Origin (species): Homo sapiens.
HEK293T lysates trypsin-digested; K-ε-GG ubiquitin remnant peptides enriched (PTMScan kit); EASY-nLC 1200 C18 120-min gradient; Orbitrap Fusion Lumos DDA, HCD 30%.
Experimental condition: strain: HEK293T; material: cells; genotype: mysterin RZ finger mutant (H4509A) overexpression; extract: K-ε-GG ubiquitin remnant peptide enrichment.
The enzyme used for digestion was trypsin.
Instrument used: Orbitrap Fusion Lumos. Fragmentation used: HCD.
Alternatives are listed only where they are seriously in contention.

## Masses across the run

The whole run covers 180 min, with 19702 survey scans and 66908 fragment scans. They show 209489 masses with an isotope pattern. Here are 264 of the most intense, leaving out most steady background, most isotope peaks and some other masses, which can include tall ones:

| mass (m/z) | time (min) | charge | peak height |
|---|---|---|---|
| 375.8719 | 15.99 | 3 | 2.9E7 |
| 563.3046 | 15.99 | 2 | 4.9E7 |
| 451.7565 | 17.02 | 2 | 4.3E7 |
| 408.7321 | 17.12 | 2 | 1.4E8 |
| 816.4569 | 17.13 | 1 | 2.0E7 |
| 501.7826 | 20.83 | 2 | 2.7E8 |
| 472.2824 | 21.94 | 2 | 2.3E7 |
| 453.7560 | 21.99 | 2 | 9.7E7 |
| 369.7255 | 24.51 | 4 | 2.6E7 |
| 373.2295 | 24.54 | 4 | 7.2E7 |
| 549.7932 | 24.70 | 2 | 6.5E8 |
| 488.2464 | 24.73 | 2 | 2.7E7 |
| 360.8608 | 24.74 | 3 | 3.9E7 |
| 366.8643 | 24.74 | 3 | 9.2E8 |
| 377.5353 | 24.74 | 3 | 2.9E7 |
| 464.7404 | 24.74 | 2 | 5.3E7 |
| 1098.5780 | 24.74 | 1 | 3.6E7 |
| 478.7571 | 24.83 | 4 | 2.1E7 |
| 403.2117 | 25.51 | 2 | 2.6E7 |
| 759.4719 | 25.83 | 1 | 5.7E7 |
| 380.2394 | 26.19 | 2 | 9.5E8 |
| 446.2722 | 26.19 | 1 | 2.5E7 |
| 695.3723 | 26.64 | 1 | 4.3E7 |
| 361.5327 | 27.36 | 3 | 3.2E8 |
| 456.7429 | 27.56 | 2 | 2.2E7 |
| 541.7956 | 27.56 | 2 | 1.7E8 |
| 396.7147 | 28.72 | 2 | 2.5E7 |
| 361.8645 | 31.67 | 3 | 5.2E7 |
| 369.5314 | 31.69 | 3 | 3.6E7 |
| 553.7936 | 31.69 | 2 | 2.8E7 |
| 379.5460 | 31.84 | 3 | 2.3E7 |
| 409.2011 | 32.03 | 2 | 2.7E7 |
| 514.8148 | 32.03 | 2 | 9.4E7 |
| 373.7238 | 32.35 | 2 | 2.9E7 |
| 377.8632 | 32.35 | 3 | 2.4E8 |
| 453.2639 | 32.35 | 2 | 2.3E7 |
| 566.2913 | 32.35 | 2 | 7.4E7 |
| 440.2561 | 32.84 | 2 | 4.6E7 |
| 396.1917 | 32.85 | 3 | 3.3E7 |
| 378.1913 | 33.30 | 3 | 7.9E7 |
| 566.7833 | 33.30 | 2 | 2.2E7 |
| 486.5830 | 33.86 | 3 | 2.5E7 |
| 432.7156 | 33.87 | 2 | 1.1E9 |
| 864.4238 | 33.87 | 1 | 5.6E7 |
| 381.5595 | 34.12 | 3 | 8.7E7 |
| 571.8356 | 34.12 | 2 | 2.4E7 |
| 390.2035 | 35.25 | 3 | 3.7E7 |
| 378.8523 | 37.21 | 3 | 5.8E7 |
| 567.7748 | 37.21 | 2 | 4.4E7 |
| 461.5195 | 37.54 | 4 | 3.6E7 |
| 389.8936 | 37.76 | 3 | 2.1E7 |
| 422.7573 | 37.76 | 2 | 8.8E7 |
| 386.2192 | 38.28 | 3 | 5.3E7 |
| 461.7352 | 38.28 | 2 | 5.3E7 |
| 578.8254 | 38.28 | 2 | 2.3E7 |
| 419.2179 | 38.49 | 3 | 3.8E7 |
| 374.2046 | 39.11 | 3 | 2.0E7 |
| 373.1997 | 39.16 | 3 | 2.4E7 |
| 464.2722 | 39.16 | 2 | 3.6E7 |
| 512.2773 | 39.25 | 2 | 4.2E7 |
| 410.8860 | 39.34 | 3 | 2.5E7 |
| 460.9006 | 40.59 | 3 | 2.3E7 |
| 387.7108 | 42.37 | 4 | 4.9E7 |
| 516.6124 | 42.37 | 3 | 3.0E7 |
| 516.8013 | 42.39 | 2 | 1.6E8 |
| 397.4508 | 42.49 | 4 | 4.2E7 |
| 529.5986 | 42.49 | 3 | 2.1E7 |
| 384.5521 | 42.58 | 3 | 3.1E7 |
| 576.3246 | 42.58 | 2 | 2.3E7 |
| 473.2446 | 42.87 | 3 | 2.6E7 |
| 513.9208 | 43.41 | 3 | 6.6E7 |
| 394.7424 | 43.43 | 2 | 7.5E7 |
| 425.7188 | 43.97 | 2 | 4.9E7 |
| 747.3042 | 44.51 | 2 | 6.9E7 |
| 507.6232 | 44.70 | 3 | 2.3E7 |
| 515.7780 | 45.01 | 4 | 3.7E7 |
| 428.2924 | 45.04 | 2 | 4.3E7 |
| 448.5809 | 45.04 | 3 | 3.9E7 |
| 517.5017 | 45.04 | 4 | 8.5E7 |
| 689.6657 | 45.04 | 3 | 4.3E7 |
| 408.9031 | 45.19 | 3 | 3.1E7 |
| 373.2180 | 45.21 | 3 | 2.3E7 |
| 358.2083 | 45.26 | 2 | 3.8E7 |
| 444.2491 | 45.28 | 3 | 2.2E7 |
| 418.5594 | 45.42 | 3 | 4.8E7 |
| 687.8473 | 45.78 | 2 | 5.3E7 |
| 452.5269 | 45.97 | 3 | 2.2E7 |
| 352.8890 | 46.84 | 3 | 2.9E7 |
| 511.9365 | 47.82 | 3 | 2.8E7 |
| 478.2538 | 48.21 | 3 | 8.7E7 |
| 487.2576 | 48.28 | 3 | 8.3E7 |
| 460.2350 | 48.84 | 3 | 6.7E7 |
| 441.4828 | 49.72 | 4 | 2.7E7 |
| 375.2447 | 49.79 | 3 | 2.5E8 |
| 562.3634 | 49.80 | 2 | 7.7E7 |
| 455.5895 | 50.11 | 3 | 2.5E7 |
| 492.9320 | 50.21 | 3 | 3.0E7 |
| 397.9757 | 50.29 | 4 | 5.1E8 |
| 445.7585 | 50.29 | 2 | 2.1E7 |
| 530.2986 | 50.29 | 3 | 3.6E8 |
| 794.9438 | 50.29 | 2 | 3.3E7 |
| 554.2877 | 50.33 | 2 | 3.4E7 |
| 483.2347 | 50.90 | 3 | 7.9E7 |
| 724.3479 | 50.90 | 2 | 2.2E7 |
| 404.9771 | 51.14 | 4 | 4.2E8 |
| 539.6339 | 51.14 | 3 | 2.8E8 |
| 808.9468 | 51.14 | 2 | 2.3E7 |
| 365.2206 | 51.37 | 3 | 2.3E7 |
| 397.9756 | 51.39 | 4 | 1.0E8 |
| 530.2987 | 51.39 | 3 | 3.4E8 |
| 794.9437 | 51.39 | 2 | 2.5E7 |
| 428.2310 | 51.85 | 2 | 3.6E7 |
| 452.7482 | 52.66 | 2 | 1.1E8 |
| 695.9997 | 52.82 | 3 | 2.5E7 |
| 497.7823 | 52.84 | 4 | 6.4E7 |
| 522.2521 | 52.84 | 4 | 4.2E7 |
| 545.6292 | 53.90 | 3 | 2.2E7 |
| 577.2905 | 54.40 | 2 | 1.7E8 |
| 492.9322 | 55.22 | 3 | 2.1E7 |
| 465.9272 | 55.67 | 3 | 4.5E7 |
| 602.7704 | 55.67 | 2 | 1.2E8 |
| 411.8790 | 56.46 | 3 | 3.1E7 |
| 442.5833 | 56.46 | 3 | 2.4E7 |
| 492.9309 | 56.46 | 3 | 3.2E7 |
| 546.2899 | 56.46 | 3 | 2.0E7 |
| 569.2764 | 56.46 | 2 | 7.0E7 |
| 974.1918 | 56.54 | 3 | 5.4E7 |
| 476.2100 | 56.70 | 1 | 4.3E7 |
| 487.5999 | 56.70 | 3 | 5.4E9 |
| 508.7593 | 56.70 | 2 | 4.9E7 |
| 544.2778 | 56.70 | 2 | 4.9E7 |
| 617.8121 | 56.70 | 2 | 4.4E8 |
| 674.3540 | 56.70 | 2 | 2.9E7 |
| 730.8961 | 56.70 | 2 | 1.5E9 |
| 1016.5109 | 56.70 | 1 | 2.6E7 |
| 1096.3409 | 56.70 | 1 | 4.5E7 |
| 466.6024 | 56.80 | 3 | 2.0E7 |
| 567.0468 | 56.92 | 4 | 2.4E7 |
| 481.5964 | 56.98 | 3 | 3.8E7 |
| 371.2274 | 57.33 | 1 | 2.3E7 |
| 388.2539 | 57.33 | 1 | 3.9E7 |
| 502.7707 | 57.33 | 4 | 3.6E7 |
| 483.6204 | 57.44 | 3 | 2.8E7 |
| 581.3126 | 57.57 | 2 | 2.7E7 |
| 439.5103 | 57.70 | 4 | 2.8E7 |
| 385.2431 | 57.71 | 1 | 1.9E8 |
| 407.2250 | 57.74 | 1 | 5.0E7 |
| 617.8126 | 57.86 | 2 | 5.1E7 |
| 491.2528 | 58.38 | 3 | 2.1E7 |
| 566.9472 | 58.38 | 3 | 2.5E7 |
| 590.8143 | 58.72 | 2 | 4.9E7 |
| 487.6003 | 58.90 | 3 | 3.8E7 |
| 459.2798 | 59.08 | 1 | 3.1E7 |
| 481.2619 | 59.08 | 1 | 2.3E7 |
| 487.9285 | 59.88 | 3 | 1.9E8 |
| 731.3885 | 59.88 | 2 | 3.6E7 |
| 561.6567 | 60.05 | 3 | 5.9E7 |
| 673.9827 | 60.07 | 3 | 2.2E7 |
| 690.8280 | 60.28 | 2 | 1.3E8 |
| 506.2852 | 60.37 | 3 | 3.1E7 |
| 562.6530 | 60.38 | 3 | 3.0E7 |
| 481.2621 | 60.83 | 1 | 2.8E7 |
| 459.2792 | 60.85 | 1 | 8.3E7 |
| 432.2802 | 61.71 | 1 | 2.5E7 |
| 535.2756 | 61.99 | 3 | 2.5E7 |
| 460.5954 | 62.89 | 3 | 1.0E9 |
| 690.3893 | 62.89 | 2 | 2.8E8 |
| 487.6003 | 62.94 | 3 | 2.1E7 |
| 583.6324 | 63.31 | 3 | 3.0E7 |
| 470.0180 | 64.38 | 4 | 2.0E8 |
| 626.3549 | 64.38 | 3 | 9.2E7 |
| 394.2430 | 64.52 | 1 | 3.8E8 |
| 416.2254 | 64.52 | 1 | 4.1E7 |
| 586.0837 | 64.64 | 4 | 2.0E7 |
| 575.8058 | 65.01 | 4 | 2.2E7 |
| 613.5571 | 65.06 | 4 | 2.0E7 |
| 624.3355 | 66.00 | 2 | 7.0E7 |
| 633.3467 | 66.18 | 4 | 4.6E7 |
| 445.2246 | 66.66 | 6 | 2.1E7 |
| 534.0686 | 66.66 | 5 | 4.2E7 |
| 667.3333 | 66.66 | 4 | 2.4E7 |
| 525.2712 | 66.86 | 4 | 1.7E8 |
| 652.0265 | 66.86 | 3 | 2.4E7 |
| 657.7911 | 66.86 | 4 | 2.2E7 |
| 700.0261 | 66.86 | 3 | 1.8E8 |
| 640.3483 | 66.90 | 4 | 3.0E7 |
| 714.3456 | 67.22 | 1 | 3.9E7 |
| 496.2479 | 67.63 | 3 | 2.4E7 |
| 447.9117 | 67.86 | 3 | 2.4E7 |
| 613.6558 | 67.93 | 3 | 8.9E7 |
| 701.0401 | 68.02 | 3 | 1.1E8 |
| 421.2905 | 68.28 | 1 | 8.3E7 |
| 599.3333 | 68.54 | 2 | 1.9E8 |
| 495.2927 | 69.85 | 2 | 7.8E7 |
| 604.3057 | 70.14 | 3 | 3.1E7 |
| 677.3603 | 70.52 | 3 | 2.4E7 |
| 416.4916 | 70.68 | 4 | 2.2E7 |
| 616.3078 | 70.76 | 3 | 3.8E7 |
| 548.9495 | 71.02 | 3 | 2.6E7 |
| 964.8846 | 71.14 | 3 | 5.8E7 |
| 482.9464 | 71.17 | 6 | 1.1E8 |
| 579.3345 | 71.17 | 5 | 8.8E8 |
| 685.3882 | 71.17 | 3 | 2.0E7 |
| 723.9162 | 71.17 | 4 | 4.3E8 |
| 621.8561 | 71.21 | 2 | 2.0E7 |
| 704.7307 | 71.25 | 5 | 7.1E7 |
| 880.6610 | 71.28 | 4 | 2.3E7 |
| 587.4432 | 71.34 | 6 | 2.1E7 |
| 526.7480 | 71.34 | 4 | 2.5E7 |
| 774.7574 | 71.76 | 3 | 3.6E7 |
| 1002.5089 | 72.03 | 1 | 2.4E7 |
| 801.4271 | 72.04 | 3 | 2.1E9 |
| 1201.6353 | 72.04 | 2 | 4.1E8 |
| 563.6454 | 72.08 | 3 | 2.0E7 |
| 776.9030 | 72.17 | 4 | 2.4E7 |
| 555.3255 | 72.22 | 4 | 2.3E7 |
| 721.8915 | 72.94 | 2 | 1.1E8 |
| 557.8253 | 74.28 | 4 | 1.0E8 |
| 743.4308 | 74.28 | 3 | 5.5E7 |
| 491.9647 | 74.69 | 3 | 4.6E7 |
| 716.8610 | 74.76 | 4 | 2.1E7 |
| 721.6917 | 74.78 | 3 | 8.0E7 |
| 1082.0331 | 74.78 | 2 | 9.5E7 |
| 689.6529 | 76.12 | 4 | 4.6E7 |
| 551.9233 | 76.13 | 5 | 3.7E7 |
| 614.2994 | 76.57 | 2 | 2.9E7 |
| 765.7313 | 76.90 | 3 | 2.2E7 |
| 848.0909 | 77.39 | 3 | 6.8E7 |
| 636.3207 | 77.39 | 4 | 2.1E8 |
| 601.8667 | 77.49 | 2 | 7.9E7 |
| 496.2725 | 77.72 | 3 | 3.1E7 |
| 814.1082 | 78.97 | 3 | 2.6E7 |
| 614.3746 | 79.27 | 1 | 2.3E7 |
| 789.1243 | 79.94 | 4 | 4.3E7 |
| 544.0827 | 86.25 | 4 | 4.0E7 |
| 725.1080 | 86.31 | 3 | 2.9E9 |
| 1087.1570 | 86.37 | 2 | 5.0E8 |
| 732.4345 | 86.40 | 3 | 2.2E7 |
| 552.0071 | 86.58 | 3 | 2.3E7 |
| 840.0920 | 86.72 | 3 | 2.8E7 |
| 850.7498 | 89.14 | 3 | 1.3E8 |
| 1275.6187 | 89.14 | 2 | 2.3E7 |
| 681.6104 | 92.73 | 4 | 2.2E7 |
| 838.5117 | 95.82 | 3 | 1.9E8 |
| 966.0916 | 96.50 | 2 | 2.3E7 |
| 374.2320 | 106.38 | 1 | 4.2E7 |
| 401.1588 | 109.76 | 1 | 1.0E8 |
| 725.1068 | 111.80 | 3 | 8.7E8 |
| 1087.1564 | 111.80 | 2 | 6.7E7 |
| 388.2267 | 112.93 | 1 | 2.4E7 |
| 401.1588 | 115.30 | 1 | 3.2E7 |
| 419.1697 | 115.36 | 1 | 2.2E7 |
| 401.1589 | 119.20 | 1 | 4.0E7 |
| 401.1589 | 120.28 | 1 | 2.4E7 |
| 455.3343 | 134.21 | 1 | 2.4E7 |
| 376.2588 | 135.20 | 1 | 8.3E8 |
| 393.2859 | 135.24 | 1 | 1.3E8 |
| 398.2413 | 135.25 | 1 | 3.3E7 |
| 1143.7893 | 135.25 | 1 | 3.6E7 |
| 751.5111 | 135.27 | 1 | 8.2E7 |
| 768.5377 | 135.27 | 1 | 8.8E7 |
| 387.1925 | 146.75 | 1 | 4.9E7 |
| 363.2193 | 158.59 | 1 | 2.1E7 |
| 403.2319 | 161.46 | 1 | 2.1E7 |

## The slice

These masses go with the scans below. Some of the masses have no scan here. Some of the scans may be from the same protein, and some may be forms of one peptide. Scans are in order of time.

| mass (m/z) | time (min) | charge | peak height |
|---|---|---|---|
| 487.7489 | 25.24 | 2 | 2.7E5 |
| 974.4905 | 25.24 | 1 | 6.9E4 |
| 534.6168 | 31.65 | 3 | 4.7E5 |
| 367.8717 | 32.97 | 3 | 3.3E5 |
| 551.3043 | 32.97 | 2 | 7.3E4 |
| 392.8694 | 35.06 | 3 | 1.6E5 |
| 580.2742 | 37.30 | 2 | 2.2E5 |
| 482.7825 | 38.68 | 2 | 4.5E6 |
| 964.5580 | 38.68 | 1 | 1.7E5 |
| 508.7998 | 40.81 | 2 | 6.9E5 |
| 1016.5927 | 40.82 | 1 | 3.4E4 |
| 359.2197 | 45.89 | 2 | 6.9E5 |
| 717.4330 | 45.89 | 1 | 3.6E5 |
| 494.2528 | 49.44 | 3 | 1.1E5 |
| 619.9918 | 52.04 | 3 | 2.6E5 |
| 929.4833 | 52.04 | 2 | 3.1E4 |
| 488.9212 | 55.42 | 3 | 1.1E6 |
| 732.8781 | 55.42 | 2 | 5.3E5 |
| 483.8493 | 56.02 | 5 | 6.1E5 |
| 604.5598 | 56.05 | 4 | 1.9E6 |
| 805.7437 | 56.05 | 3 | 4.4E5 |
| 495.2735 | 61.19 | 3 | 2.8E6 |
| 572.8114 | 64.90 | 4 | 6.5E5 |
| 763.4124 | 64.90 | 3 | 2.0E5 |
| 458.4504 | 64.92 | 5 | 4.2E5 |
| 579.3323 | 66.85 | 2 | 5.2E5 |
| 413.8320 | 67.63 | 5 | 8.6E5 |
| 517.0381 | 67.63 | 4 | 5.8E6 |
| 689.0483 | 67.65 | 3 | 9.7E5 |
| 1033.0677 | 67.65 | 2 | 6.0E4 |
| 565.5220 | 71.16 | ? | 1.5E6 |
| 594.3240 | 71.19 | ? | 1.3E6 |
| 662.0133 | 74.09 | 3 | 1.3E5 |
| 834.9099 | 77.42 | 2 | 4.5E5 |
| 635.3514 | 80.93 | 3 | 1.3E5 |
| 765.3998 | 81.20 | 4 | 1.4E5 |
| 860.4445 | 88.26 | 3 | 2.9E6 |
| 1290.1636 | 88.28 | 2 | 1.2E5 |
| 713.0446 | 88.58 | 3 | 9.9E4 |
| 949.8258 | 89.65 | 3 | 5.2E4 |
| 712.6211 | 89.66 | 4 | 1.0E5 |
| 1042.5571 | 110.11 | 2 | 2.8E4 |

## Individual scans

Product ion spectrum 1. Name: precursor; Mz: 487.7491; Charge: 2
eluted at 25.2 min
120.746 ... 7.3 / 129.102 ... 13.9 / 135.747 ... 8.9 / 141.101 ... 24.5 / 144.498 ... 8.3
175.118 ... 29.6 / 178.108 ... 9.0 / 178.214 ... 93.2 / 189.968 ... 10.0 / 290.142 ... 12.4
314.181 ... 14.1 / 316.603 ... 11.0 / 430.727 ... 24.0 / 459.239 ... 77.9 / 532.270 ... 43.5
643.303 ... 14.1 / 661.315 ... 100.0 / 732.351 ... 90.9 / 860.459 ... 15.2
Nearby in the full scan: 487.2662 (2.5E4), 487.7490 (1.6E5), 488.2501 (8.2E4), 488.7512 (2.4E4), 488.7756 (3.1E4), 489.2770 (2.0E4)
Matched peaks: 175.118 (y1), 290.142 (y2), 532.270 (y4), 661.315 (y5), 732.351 (y6), 314.181 (b2), 643.303 (y5-H2O)
Proposed sequence: K[GG]AEELDR 99%
Source protein: Secretory carrier-associated membrane protein 3 (SCAMP3, O14828)

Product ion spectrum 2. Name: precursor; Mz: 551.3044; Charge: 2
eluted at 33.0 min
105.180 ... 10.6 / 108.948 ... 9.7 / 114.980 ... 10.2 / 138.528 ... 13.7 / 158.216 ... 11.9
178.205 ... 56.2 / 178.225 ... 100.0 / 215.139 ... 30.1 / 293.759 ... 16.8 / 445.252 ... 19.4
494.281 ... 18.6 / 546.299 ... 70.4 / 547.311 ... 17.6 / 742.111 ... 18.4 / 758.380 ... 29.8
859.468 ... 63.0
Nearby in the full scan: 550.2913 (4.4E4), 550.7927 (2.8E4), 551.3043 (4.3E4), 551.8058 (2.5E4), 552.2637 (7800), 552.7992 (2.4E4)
Matched peaks: 445.252 (y4), 546.299 (y5), 859.468 (y7), 215.139 (a2)
Proposed sequence: LEAK[GG]TGVNR 90%
Source protein: Receptor expression-enhancing protein 5 (REEP5, Q00765)

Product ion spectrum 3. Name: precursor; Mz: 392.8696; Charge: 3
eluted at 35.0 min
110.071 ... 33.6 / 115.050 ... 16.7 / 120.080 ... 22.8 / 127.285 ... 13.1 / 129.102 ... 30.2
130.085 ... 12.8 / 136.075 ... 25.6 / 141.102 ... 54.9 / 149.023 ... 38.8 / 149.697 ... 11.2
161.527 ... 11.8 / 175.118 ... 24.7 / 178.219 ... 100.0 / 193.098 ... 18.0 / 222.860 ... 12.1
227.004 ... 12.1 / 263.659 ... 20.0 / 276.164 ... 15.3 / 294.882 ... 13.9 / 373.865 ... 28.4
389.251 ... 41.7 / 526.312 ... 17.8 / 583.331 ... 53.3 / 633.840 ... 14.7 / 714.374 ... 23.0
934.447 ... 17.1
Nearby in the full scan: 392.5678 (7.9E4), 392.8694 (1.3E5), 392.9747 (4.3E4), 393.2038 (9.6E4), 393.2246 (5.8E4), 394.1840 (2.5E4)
Matched peaks: 175.118 (y1), 276.164 (y2), 389.251 (y3), 526.312 (y4), 263.659 (y4 2+), 583.331 (y5), 714.374 (y6), 934.447 (y8), 110.071 (imm. H), 136.075 (imm. Y)
Proposed sequence: K[GG]GYMGHLTR 99%
Source protein: Serine/threonine-protein phosphatase 6 regulatory subunit 1 (PPP6R1, Q9UPN7)

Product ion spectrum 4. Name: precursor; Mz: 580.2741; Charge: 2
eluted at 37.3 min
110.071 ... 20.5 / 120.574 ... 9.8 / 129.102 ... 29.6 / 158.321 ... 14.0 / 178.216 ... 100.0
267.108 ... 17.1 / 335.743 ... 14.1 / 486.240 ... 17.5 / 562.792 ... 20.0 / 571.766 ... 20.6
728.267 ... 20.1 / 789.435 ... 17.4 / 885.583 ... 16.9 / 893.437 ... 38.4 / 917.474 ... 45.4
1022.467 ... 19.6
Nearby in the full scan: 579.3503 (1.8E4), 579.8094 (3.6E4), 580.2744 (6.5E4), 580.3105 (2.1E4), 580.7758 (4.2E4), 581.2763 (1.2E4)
Matched peaks: 893.437 (y8), 1022.467 (y9), 267.108 (b2), 728.267 (b6), 129.102 (y1-H2O), 571.766 (parent-NH3 2+), 110.071 (imm. H)
Proposed sequence: HESQMDSVVK 90%
Source protein: Receptor expression-enhancing protein 5 (REEP5, Q00765)

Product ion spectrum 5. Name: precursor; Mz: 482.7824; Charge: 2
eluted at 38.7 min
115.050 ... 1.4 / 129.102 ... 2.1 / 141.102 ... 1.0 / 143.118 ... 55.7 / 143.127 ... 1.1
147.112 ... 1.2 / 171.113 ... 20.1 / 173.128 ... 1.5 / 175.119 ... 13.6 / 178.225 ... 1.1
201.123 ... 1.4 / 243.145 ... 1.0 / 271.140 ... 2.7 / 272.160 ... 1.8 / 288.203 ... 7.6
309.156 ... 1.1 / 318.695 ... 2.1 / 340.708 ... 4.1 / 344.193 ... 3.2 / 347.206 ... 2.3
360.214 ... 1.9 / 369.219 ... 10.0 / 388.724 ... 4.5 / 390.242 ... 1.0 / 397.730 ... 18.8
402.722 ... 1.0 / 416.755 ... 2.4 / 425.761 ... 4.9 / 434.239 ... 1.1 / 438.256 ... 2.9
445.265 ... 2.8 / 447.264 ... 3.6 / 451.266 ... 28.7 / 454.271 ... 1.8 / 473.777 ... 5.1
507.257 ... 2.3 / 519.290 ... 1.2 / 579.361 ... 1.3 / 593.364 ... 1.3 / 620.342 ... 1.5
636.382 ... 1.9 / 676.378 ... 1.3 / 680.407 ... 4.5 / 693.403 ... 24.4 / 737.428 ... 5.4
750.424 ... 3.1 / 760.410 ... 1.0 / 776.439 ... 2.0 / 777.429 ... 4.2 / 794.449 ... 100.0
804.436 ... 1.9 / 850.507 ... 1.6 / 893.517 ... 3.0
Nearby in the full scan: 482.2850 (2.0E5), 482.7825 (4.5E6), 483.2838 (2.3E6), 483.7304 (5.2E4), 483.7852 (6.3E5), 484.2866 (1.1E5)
Matched peaks: 175.119 (y1), 288.203 (y2), 451.266 (y3), 693.403 (y4), 347.206 (y4 2+), 201.123 (b2), 272.160 (b3), 434.239 (y3-NH3), 676.378 (y4-NH3), 173.128 (a2), 473.777 (parent-H2O 2+), 519.290 (K[GG]YI internal)
Proposed sequence: VTAK[GG]YIR 98%
Source protein: Zinc finger protein 462 (ZNF462, Q96JM2)

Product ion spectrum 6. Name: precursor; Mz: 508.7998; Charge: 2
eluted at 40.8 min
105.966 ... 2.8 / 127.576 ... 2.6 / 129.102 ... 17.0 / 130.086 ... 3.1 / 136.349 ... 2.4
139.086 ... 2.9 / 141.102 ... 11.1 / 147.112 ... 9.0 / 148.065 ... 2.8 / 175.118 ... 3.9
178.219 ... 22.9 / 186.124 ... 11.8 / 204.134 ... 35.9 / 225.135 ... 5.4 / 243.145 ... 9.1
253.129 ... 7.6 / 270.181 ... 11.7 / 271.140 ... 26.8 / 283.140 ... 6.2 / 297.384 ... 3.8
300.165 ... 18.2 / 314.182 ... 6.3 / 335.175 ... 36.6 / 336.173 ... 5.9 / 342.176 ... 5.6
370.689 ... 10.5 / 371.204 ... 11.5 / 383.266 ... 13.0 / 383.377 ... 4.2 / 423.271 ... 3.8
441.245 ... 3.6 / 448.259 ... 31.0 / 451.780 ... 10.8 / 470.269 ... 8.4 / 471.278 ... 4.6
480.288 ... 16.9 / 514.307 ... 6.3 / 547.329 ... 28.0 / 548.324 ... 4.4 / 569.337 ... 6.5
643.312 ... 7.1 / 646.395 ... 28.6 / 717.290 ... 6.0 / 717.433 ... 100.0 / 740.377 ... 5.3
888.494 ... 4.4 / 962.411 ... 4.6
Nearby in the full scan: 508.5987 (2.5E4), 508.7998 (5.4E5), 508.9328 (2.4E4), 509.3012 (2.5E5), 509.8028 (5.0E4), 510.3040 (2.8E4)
Matched peaks: 147.112 (y1), 204.134 (y2), 335.175 (y3), 448.259 (y4), 547.329 (y5), 646.395 (y6), 717.433 (y7), 480.288 (y8 2+), 300.165 (b2), 371.204 (b3), 470.269 (b4), 569.337 (b5), 129.102 (y1-H2O), 130.086 (y1-NH3), 186.124 (y2-H2O), 283.140 (b2-NH3), 270.181 (AVV internal), 314.182 (K[GG]A internal), 383.266 (AVVL internal)
Proposed sequence: GK[GG]AVVLMGK 99%
Source protein: Large ribosomal subunit protein uL10 (RPLP0, P05388)

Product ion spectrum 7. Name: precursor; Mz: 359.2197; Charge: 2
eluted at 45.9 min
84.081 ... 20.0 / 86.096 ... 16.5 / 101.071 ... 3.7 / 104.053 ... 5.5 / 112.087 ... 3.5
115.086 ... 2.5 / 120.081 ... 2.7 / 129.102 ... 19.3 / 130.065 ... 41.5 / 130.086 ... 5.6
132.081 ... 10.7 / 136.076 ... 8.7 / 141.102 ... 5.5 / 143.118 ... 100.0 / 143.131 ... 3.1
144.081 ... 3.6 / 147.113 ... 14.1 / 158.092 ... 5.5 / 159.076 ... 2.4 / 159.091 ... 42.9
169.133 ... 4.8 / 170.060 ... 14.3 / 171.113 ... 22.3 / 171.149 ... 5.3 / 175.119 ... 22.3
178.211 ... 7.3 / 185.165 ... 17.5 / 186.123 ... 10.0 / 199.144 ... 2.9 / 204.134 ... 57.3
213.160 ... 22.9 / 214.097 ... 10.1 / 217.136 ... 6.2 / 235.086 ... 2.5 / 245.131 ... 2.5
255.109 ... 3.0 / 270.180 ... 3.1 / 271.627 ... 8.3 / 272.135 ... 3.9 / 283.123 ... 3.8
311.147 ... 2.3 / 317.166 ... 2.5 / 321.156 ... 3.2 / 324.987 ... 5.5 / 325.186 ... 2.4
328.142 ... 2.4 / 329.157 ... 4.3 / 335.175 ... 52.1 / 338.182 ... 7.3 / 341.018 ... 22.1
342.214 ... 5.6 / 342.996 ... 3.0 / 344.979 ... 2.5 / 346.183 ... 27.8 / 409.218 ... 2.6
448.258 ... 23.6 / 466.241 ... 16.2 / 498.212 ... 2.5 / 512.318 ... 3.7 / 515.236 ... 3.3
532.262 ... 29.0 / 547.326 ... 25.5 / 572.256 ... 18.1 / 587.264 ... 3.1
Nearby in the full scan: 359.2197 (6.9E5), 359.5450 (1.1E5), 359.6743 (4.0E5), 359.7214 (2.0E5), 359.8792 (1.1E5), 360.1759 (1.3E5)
Compared with scan 6, this peptide measures about 299.16 Da lighter. The peaks in common include that scan's y1, y2, y3, y4 and y5. Moved by the same mass: that scan's b4 to 171.113 (b2 here), b5 to 270.180 (b3 here).
Matched peaks: 147.113 (y1), 204.134 (y2), 335.175 (y3), 448.258 (y4), 547.326 (y5), 171.113 (b2), 270.180 (b3), 129.102 (y1-H2O), 130.086 (y1-NH3), 186.123 (y2-H2O), 317.166 (y3-H2O), 143.118 (a2), 84.081 (imm. K-NH3), 86.096 (imm. L/I), 104.053 (imm. M)
Proposed sequence: AVVLMGK 98%
Source protein: Large ribosomal subunit protein uL10 (RPLP0, P05388)

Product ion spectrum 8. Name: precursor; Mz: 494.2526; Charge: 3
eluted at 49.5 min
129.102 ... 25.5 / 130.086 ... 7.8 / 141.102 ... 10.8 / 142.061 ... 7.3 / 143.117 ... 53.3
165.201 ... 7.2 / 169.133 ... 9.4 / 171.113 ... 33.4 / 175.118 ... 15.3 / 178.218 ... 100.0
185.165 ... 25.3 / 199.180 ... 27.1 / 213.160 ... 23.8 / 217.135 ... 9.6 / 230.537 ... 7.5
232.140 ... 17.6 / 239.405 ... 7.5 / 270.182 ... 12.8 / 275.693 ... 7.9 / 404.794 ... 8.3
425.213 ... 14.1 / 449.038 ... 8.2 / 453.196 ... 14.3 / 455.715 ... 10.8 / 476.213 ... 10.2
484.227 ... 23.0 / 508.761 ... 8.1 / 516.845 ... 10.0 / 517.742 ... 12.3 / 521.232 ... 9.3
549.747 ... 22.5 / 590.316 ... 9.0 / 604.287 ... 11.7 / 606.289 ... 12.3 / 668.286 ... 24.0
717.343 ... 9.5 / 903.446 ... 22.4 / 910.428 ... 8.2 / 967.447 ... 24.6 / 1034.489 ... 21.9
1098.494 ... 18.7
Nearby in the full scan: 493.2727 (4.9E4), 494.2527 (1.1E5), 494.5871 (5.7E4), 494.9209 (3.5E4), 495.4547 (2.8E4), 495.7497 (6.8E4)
Against scan 7, the neutral mass is about 763.31 Da heavier. Recurring here: scan 7's b2 and b3. Moved by the same mass: scan 7's y1 to 910.428 (y6 here), y2 to 967.447 (y7 here), y3 to 1098.494 (y8 here).
Matched peaks: 175.118 (y1), 453.196 (y3), 668.286 (y5), 910.428 (y6), 455.715 (y6 2+), 967.447 (y7), 484.227 (y7 2+), 1098.494 (y8), 549.747 (y8 2+), 606.289 (y9 2+), 171.113 (b2), 270.182 (b3), 604.287 (y5-CH4SO), 903.446 (y7-CH4SO), 1034.489 (y8-CH4SO), 143.117 (a2)
Proposed sequence: AVVLMGK[GG]NTMM[Oxidation]R 55% / AVVLMGK[GG]NTM[Oxidation]MR 45%
Source protein: Large ribosomal subunit protein uL10 (RPLP0, P05388)

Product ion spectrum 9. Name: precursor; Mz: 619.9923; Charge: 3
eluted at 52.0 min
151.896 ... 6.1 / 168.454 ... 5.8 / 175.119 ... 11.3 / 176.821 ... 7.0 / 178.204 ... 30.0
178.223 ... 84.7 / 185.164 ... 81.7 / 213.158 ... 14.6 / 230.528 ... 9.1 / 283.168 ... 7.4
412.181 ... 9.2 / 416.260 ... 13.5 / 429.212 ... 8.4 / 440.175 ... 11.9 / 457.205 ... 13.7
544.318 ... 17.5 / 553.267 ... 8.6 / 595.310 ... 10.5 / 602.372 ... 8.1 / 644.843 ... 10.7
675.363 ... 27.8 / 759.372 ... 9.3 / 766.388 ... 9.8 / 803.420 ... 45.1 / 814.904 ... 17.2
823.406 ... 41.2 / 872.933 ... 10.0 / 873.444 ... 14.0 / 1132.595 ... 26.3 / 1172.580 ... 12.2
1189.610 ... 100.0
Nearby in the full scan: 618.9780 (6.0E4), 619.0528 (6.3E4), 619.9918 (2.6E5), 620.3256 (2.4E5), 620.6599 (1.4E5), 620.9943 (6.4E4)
Matched peaks: 175.119 (y1), 416.260 (y3), 544.318 (y4), 675.363 (y5), 803.420 (y6), 1132.595 (y8), 1189.610 (y9), 595.310 (y9 2+), 644.843 (y10 2+), 759.372 (y12 2+), 823.406 (y14 2+), 872.933 (y15 2+), 213.158 (b2), 1172.580 (y9-NH3), 814.904 (y14-NH3 2+), 553.267 (b6-NH3), 185.164 (a2)
Proposed sequence: IVGADNVGSK[GG]QMQQIR 99%
Source protein: Large ribosomal subunit protein uL10 (RPLP0, P05388) (or a close relative)

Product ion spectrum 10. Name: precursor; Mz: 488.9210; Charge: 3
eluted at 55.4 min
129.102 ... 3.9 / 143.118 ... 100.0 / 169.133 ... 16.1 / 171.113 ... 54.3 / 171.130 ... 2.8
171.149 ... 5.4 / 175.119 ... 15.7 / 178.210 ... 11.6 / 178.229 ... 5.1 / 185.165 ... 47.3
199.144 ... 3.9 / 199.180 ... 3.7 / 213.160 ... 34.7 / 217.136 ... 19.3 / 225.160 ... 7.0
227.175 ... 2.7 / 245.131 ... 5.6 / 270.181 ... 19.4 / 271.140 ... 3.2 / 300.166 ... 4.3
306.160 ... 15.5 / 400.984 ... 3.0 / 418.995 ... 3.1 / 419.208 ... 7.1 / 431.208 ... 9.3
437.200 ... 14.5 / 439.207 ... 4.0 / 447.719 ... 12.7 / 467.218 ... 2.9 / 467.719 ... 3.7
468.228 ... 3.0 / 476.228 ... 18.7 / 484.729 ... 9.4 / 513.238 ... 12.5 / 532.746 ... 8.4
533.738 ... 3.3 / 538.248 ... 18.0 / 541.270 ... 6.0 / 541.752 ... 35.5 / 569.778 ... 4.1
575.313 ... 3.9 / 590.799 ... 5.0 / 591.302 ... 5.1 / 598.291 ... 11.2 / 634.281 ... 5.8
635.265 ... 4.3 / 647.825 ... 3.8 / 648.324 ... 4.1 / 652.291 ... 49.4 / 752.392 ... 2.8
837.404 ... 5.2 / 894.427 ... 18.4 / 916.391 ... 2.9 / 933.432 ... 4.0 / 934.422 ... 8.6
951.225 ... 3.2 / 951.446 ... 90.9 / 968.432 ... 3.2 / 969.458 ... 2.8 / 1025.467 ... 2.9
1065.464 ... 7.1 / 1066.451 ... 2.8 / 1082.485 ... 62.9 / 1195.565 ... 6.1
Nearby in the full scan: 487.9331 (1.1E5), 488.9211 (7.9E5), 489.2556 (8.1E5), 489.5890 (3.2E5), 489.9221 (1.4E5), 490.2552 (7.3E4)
Against scan 7, this peptide measures about 747.32 Da heavier. Shared peaks include scan 7's b2 and b3. Moved by the same mass: that scan's y1 to 894.427 (y6 here), y2 to 951.446 (y7 here), y3 to 1082.485 (y8 here), y4 to 1195.565 (y9 here).
Matched peaks: 175.119 (y1), 306.160 (y2), 437.200 (y3), 538.248 (y4), 652.291 (y5), 894.427 (y6), 447.719 (y6 2+), 951.446 (y7), 476.228 (y7 2+), 1082.485 (y8), 541.752 (y8 2+), 1195.565 (y9), 598.291 (y9 2+), 647.825 (y10 2+), 171.113 (b2), 270.181 (b3), 634.281 (y5-H2O), 635.265 (y5-NH3), 439.207 (y6-NH3 2+), 933.432 (y7-H2O), 934.422 (y7-NH3), 467.218 (y7-H2O 2+), 467.719 (y7-NH3 2+), 1065.464 (y8-NH3), 532.746 (y8-H2O 2+), 143.118 (a2), 171.149 (VV-CO internal), 185.165 (VL-CO internal), 199.144 (VV internal), 213.160 (VL internal), 217.136 (LM-CO internal), 245.131 (LM internal), 300.166 (GK[GG] internal), 431.208 (MGK[GG] internal), 648.324 (y10 2+ isotope)
Proposed sequence: AVVLMGK[GG]NTMMR 99%
Source protein: Large ribosomal subunit protein uL10 (RPLP0, P05388)

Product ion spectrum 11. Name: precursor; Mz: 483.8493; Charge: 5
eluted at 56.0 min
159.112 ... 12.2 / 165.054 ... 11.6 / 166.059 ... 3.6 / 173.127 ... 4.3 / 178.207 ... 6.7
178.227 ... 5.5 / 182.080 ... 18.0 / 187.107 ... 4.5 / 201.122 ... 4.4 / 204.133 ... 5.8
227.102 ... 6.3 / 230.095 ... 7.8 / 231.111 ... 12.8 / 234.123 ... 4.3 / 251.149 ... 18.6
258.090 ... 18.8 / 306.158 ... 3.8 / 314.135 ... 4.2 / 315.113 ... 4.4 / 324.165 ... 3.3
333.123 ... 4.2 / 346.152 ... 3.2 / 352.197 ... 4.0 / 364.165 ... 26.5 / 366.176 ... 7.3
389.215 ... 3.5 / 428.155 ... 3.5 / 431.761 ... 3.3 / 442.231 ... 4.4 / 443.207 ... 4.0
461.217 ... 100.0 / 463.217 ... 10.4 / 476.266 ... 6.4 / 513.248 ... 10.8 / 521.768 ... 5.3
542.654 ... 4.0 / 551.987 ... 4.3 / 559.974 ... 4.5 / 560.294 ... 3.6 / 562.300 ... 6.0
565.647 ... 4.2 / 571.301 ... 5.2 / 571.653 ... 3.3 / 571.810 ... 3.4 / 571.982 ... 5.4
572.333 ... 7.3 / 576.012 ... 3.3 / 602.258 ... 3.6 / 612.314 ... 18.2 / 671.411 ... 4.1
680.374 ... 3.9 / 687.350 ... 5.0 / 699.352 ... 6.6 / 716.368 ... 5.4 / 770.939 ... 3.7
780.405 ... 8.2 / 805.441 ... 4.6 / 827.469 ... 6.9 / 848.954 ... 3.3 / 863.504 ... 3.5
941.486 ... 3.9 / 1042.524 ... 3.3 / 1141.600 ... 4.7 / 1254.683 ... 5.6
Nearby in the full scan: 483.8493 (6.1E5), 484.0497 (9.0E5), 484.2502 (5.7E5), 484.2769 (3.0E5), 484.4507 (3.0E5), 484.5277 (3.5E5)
Matched peaks: 204.133 (y2), 364.165 (y3), 461.217 (y4), 231.111 (y4 2+), 560.294 (y5), 687.350 (y12 2+), 251.149 (b2), 366.176 (b3), 513.248 (b4), 612.314 (b5), 699.352 (b6), 941.486 (b7), 1042.524 (b8), 521.768 (b8 2+), 1141.600 (b9), 571.301 (b9 2+), 1254.683 (b10), 187.107 (y2-NH3), 346.152 (y3-H2O), 443.207 (y4-H2O), 562.300 (b9-H2O 2+), 173.127 (TV-CO internal), 201.122 (TV internal), 227.102 (PE internal), 230.095 (PC[Carbamidomethyl]-CO internal), 258.090 (PC[Carbamidomethyl] internal), 314.135 (PES internal), 315.113 (PC[Carbamidomethyl]G internal), 442.231 (KPES internal)
Proposed sequence: LHDFVSK[GG]TVIKPESC[Carbamidomethyl]VPC[Carbamidomethyl]GK 99%
Source protein: Rac GTPase-activating protein 1 (RACGAP1, Q9H0H5)

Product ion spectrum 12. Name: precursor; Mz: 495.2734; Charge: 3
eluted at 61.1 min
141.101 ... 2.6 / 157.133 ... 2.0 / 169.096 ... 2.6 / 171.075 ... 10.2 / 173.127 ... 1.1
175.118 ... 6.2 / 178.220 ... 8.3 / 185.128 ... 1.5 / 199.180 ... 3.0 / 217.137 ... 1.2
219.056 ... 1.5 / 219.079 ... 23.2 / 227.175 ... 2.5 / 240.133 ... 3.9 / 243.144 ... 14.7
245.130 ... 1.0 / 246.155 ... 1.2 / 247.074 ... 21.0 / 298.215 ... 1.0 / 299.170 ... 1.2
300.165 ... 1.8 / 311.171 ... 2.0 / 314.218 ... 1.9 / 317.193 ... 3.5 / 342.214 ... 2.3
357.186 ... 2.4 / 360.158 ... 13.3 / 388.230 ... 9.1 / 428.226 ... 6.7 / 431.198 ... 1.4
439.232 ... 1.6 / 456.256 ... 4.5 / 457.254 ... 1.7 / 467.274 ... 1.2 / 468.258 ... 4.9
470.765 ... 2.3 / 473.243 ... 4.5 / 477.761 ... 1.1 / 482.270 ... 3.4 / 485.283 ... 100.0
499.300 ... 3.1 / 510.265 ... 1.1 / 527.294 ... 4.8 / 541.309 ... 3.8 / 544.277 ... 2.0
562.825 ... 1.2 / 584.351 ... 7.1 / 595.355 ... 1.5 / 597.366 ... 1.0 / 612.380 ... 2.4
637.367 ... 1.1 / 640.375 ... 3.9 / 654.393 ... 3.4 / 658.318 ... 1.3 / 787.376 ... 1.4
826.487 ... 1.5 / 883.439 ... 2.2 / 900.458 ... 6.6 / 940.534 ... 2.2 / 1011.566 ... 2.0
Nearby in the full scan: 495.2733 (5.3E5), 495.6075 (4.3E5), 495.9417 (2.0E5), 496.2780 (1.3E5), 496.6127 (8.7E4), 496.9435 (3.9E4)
Matched peaks: 175.118 (y1), 246.155 (y2), 317.193 (y3), 388.230 (y4), 485.283 (y5), 243.144 (y5 2+), 584.351 (y6), 826.487 (y7), 940.534 (y8), 470.765 (y8 2+), 1011.566 (y9), 562.825 (y10 2+), 247.074 (b2), 360.158 (b3), 473.243 (b4), 544.277 (b5), 658.318 (b6), 900.458 (b7), 300.165 (y3-NH3), 468.258 (y5-NH3), 883.439 (b7-NH3), 219.079 (a2), 141.101 (PA-CO internal), 157.133 (LA-CO internal), 169.096 (PA internal), 185.128 (LA internal), 199.180 (LL-CO internal), 217.137 (ML-CO internal), 227.175 (LL internal), 240.133 (PAA internal), 245.130 (ML internal), 299.170 (LAN internal), 311.171 (PAAA internal), 314.218 (K[GG]V-CO internal), 342.214 (K[GG]V internal), 357.186 (NK[GG] internal), 428.226 (ANK[GG] internal), 456.256 (NK[GG]V internal), 527.294 (ANK[GG]V internal), 541.309 (LANK[GG] internal)
Proposed sequence: DMLLANK[GG]VPAAAR 99%
Source protein: Large ribosomal subunit protein uL10 (RPLP0, P05388) (or a close relative)

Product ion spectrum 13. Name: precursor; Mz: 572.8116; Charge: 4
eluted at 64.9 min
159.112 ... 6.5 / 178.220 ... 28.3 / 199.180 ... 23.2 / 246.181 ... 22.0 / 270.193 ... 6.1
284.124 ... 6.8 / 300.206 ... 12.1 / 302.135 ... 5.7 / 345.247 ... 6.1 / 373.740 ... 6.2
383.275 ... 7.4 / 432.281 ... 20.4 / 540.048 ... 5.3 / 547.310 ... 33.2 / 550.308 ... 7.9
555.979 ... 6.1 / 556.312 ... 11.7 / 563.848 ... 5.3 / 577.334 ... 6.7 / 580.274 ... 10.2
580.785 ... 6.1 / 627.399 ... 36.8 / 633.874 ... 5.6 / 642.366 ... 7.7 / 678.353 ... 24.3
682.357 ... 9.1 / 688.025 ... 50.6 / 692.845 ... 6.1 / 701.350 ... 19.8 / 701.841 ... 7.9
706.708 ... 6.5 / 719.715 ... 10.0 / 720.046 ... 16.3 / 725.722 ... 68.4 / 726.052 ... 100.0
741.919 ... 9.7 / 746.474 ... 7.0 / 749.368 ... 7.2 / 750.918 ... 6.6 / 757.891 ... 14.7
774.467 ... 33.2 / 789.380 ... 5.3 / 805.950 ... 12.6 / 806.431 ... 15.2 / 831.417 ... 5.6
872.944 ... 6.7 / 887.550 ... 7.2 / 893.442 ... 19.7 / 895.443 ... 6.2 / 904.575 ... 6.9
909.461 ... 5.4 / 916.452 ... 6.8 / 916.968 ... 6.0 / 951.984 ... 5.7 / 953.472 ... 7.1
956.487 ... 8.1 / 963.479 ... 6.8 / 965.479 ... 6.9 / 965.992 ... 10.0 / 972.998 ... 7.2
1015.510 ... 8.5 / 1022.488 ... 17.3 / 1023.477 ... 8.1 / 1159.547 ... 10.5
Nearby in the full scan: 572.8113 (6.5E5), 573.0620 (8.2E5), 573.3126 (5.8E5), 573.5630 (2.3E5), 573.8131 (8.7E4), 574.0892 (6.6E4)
Matched peaks: 246.181 (y2), 345.247 (y3), 432.281 (y4), 547.310 (y5), 678.353 (y6), 893.442 (y8), 1022.488 (y9), 1159.547 (y10), 580.274 (y10 2+), 701.350 (y11 2+), 757.891 (y12 2+), 831.417 (y13 2+), 953.472 (y15 2+), 688.025 (y16 3+), 725.722 (y17 3+), 383.275 (b3), 627.399 (b5), 774.467 (b6), 887.550 (b7), 633.874 (b9 2+), 741.919 (b11 2+), 805.950 (b12 2+), 789.380 (y7-NH3), 749.368 (y12-NH3 2+), 963.479 (b15-H2O 2+), 199.180 (a2), 746.474 (a6), 270.193 (IR internal), 284.124 (DSV-H2O internal), 302.135 (DSV internal), 726.052 (y17 3+ isotope)
Proposed sequence: IIRPFFLK[GG]HESQMDSVVK 99%
Source protein: Receptor expression-enhancing protein 5 (REEP5, Q00765)

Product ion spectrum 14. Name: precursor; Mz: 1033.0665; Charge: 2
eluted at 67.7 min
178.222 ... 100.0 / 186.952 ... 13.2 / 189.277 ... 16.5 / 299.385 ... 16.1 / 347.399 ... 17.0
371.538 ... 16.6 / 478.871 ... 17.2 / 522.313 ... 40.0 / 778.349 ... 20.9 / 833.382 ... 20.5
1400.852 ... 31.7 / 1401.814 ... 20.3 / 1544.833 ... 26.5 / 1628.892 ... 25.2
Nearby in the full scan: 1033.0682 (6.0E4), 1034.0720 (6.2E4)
Matched peaks: 522.313 (y4), 1400.852 (y11), 1628.892 (y13), 833.382 (b8)
Proposed sequence: GHLENNPALEK[GG]LLPHIR 90%
Source protein: Large ribosomal subunit protein uL10 (RPLP0, P05388)

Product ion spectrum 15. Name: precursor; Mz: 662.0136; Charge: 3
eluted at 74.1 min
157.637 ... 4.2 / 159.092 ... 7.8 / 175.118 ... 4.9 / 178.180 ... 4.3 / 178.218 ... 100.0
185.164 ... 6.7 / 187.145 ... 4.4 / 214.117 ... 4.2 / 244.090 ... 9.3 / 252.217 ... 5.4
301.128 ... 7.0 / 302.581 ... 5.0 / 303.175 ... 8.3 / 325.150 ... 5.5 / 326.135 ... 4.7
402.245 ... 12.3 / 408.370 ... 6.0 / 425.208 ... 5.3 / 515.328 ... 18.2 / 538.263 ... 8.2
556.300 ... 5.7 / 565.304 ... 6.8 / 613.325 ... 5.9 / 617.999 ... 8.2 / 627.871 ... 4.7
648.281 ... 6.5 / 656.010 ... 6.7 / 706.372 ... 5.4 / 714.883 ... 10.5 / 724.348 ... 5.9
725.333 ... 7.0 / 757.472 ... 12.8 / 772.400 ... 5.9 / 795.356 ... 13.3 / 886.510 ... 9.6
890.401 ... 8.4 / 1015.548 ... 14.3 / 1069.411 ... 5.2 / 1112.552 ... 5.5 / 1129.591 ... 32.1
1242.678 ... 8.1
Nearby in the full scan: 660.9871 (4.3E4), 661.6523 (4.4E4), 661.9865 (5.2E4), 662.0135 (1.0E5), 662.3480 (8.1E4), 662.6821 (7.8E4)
Matched peaks: 175.118 (y1), 303.175 (y2), 402.245 (y3), 515.328 (y4), 757.472 (y5), 886.510 (y6), 1015.548 (y7), 1129.591 (y8), 565.304 (y8 2+), 1242.678 (y9), 714.883 (y10 2+), 244.090 (b2), 1112.552 (y8-NH3), 556.300 (y8-H2O 2+), 613.325 (y9-NH3 2+), 706.372 (y10-NH3 2+), 325.150 (b3-H2O), 326.135 (b3-NH3), 425.208 (b4-NH3), 538.263 (b5-H2O), 724.348 (b6-H2O), 725.333 (b6-NH3), 656.010 (parent-H2O 3+), 214.117 (VN internal), 301.128 (NW internal), 159.092 (imm. W)
Proposed sequence: QDVVNWLNEEK[GG]IVQR 99%
Source protein: Serine/threonine-protein phosphatase 6 regulatory subunit 1 (PPP6R1, Q9UPN7)

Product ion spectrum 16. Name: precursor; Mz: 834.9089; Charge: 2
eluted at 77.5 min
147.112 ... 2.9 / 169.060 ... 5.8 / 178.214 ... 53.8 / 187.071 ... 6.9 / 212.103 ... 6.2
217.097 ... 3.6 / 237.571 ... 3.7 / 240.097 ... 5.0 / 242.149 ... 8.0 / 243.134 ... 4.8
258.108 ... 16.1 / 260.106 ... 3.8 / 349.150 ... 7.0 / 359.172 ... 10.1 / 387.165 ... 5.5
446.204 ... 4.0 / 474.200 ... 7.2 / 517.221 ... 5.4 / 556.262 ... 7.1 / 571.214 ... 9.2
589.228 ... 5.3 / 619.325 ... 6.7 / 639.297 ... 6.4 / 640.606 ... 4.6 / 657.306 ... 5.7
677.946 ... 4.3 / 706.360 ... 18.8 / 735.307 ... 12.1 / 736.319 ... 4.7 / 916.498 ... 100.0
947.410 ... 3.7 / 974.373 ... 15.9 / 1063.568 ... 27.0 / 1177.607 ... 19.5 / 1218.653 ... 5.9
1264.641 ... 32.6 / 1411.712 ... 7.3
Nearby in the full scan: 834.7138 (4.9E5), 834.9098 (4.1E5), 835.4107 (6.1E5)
Matched peaks: 147.112 (y1), 619.325 (y5), 706.360 (y6), 916.498 (y8), 1063.568 (y9), 1177.607 (y10), 1264.641 (y11), 1411.712 (y12), 187.071 (b2), 258.108 (b3), 169.060 (b2-H2O), 240.097 (b3-H2O), 387.165 (b4-H2O), 474.200 (b5-H2O), 589.228 (b6-NH3), 735.307 (b7-H2O), 349.150 (FSN internal), 359.172 (NFP internal), 446.204 (SNFP internal), 556.262 (PISEE internal), 657.306 (PISEET internal)
Proposed sequence: EGAFSNFPISEETIK 99%
Source protein: Nucleolar RNA helicase 2 (DDX21, Q9NR30) (or a close relative)

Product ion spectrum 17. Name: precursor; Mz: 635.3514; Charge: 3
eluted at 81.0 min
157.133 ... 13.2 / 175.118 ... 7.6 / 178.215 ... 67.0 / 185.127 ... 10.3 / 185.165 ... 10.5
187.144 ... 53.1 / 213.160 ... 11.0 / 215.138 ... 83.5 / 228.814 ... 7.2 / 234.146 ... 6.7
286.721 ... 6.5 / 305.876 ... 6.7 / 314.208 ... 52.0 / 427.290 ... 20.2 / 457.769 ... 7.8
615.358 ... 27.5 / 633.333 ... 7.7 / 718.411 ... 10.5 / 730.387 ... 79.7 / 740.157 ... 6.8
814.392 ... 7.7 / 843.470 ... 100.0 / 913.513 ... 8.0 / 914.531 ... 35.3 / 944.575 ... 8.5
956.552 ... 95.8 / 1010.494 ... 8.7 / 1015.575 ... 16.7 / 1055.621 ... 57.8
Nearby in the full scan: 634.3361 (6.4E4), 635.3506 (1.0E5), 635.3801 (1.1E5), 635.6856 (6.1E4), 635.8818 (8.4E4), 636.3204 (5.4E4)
Matched peaks: 234.146 (y2), 718.411 (y5), 914.531 (y7), 457.769 (y7 2+), 1015.575 (y8), 185.127 (b2), 157.133 (a2)
Proposed sequence: ALEVAEYLTPVLK[GG]ESK 70% / ALEVAEYLTPVLKESK[GG] 15%
Source protein: Ubiquitin-like-conjugating enzyme ATG3 (ATG3, Q9NT62)

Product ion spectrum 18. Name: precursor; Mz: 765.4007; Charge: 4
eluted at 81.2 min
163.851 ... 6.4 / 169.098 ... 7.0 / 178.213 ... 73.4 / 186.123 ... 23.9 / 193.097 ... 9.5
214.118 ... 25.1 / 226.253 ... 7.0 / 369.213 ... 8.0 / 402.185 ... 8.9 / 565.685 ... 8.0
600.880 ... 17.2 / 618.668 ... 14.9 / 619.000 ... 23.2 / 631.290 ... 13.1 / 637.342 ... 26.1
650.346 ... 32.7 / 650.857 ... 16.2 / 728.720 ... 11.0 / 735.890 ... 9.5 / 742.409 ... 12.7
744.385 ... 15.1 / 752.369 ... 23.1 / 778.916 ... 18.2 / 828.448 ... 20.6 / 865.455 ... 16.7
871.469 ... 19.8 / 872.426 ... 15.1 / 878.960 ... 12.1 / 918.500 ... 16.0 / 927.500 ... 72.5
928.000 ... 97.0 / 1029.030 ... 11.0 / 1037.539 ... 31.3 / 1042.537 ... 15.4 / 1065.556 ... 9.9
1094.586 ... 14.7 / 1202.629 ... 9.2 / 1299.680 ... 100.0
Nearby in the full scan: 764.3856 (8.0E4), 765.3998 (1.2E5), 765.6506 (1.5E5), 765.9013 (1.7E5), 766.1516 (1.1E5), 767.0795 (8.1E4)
Matched peaks: 637.342 (y4), 752.369 (y5), 865.455 (y6), 1065.556 (y8), 1202.629 (y9), 1299.680 (y10), 650.346 (y10 2+), 778.916 (y13 2+), 828.448 (y14 2+), 878.960 (y15 2+), 927.500 (y16 2+), 618.668 (y16 3+), 1037.539 (y18 2+), 214.118 (b2), 631.290 (b6), 872.426 (b8), 1042.537 (b10), 918.500 (y16-H2O 2+), 1029.030 (y18-NH3 2+), 186.123 (a2), 369.213 (PTVA internal), 619.000 (y16 3+ isotope), 928.000 (y16 2+ isotope)
Proposed sequence: NVASVC[Carbamidomethyl]LQIGYPTVASVPHSIIN[Deamidated]GYK[GG]R 50%
Source protein: Large ribosomal subunit protein uL10 (RPLP0, P05388), if the peptide is right

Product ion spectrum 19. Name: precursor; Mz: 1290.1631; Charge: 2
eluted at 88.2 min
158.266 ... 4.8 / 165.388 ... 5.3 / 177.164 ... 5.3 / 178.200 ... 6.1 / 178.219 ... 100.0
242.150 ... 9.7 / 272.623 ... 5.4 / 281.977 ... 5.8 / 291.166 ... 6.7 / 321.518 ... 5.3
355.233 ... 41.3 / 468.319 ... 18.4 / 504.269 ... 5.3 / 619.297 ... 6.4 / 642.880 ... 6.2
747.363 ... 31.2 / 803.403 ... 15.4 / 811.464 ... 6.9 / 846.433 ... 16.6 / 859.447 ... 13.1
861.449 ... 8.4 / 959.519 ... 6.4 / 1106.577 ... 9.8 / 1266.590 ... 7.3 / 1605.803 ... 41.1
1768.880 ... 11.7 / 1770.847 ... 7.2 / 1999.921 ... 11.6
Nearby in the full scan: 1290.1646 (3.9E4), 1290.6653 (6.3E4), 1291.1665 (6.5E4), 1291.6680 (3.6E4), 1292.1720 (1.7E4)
Matched peaks: 291.166 (y3), 504.269 (y5), 619.297 (y6), 747.363 (y8), 846.433 (y9), 959.519 (y10), 1106.577 (y11), 1266.590 (y12), 1605.803 (y14), 803.403 (y14 2+), 1768.880 (y15), 355.233 (b3), 468.319 (b4), 811.464 (b7), 242.150 (IQ internal), 859.447 (PK[GG]C[Carbamidomethyl]FIV internal)
Proposed sequence: IIQLLDDYPK[GG]C[Carbamidomethyl]FIVGADNVGSK 99%
Source protein: Large ribosomal subunit protein uL10 (RPLP0, P05388) (or a close relative)

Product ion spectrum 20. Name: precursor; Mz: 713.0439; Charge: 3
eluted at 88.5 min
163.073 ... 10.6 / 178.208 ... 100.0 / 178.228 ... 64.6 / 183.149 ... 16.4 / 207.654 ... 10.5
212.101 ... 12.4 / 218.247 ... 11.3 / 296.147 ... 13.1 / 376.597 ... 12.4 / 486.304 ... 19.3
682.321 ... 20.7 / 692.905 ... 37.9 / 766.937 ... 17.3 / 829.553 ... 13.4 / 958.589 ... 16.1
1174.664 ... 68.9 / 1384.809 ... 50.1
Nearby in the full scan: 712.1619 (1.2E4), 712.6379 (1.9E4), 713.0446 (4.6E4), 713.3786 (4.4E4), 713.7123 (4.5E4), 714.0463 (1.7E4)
Matched peaks: 829.553 (y6), 958.589 (y7), 1174.664 (y9), 1384.809 (y11), 692.905 (y11 2+)
Proposed sequence: EGAFSNFPISEETIK[GG]LLK 55% / EGAFSNFPISEETIKLLK[GG] 5%
Source protein: Nucleolar RNA helicase 2 (DDX21, Q9NR30) (or a close relative), if the peptide is right

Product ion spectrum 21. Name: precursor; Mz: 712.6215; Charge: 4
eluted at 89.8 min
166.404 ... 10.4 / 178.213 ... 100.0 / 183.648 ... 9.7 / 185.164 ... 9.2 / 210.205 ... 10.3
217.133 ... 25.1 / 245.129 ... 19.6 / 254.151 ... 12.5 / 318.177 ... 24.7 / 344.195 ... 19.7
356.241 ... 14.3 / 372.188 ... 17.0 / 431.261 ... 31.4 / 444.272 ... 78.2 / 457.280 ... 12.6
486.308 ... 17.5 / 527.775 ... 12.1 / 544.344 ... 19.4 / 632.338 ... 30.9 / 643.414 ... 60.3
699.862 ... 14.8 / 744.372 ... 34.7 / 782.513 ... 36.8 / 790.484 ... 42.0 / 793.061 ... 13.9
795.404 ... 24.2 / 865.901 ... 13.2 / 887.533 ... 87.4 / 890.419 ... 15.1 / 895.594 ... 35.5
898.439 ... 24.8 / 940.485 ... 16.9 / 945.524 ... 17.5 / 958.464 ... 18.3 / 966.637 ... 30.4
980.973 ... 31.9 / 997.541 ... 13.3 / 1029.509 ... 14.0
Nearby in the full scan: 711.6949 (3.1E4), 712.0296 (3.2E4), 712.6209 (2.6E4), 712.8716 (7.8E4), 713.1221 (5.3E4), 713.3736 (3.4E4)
Matched peaks: 318.177 (y3), 431.261 (y4), 544.344 (y5), 643.414 (y6), 790.484 (y7), 887.533 (y8), 444.272 (y8 2+), 372.188 (b2), 632.338 (b4), 795.404 (b5), 958.464 (b6), 1029.509 (b7), 980.973 (b15 2+), 898.439 (b14-H2O 2+), 344.195 (a2), 217.133 (FP-CO internal), 245.129 (FP internal), 457.280 (PFVI internal)
Proposed sequence: K[GG]EFIYYADVKEPESFPFVILGNK 99%
Source protein: Ras-related protein Rab-9A (RAB9A, P51151)

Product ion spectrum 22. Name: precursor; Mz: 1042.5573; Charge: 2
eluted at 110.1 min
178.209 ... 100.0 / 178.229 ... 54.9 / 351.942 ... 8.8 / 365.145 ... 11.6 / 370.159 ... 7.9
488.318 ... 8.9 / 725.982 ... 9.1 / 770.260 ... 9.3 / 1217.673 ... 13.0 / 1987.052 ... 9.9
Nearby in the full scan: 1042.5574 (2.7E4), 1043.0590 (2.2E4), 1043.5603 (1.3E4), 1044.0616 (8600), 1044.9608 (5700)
Matched peaks: 1217.673 (y10), 365.145 (b3)
Proposed sequence: SNYFLK[GG]IIQLLDDYPK 60%
Source protein: Large ribosomal subunit protein uL10 (RPLP0, P05388) (or a close relative), if the peptide is right

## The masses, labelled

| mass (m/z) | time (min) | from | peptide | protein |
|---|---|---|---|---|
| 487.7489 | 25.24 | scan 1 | K[GG]AEELDR | SCAMP3 |
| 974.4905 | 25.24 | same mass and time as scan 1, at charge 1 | K[GG]AEELDR | SCAMP3 |
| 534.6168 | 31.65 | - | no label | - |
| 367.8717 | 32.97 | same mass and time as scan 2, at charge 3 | LEAK[GG]TGVNR | REEP5 |
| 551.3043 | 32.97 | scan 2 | LEAK[GG]TGVNR | REEP5 |
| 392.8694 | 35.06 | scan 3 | K[GG]GYMGHLTR | PPP6R1 |
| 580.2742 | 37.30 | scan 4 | HESQMDSVVK | REEP5 |
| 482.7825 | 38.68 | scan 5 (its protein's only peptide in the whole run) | VTAK[GG]YIR | ZNF462 (rests on one peptide) |
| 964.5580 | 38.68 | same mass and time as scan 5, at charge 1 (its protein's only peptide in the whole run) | VTAK[GG]YIR | ZNF462 (rests on one peptide) |
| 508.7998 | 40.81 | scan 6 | GK[GG]AVVLMGK | RPLP0 |
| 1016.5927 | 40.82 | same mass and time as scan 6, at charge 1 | GK[GG]AVVLMGK | RPLP0 |
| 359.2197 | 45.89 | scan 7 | AVVLMGK | RPLP0 |
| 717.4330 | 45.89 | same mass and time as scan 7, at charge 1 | AVVLMGK | RPLP0 |
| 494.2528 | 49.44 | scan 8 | AVVLMGK[GG]NTMM[Oxidation]R (site uncertain) | RPLP0 |
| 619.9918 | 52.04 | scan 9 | IVGADNVGSK[GG]QMQQIR | RPLP0 (or a close relative) |
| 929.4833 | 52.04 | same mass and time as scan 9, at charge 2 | IVGADNVGSK[GG]QMQQIR | RPLP0 (or a close relative) |
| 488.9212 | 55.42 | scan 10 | AVVLMGK[GG]NTMMR | RPLP0 |
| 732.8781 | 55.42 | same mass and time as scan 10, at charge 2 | AVVLMGK[GG]NTMMR | RPLP0 |
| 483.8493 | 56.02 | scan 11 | LHDFVSK[GG]TVIKPESC[Carbamidomethyl]VPC[Carbamidomethyl]GK | RACGAP1 |
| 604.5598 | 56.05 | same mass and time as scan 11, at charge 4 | LHDFVSK[GG]TVIKPESC[Carbamidomethyl]VPC[Carbamidomethyl]GK | RACGAP1 |
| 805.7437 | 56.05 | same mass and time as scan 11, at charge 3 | LHDFVSK[GG]TVIKPESC[Carbamidomethyl]VPC[Carbamidomethyl]GK | RACGAP1 |
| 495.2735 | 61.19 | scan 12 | DMLLANK[GG]VPAAAR | RPLP0 (or a close relative) |
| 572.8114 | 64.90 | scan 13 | IIRPFFLK[GG]HESQMDSVVK | REEP5 |
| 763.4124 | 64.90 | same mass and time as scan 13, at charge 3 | IIRPFFLK[GG]HESQMDSVVK | REEP5 |
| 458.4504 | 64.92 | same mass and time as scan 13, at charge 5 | IIRPFFLK[GG]HESQMDSVVK | REEP5 |
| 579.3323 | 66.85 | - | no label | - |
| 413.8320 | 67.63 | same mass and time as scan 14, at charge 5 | GHLENNPALEK[GG]LLPHIR | RPLP0 |
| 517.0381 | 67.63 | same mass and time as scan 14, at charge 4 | GHLENNPALEK[GG]LLPHIR | RPLP0 |
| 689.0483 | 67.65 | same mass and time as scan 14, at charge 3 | GHLENNPALEK[GG]LLPHIR | RPLP0 |
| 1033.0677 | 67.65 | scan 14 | GHLENNPALEK[GG]LLPHIR | RPLP0 |
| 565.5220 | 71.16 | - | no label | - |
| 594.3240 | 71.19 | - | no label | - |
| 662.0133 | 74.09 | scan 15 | QDVVNWLNEEK[GG]IVQR | PPP6R1 |
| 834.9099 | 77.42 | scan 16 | EGAFSNFPISEETIK | DDX21 (or a close relative) |
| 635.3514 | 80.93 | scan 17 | ALEVAEYLTPVLK[GG]ESK (site uncertain) | ATG3 |
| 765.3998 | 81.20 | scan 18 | NVASVC[Carbamidomethyl]LQIGYPTVASVPHSIIN[Deamidated]GYK[GG]R (only a guess) | RPLP0, if the peptide is right |
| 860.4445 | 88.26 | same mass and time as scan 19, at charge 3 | IIQLLDDYPK[GG]C[Carbamidomethyl]FIVGADNVGSK | RPLP0 (or a close relative) |
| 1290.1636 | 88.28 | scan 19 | IIQLLDDYPK[GG]C[Carbamidomethyl]FIVGADNVGSK | RPLP0 (or a close relative) |
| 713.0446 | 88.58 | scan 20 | EGAFSNFPISEETIK[GG]LLK (uncertain) | DDX21 (or a close relative), if the peptide is right |
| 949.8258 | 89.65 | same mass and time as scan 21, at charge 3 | K[GG]EFIYYADVKEPESFPFVILGNK | RAB9A |
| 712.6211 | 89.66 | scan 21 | K[GG]EFIYYADVKEPESFPFVILGNK | RAB9A |
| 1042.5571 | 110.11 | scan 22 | SNYFLK[GG]IIQLLDDYPK (uncertain) | RPLP0 (or a close relative), if the peptide is right |

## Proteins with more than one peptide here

- Scans 2, 4 and 13: 3 peptides of Receptor expression-enhancing protein 5 (REEP5, Q00765). These scans cover residues 26-34 and 140-157 of its 189 residues.
- Scans 3 and 15: 2 peptides of Serine/threonine-protein phosphatase 6 regulatory subunit 1 (PPP6R1, Q9UPN7). These scans cover residues 180-194 and 461-469 of its 881 residues.
- Scans 6, 7, 8, 9, 10, 12, 14 and 19: 7 peptides of Large ribosomal subunit protein uL10 (RPLP0, P05388). These scans cover residues 17-44, 49-62, 67-83 and 100-112 of its 317 residues. 3 of the peptides could also come from a close relative. Scans 18 and 22 may belong here too.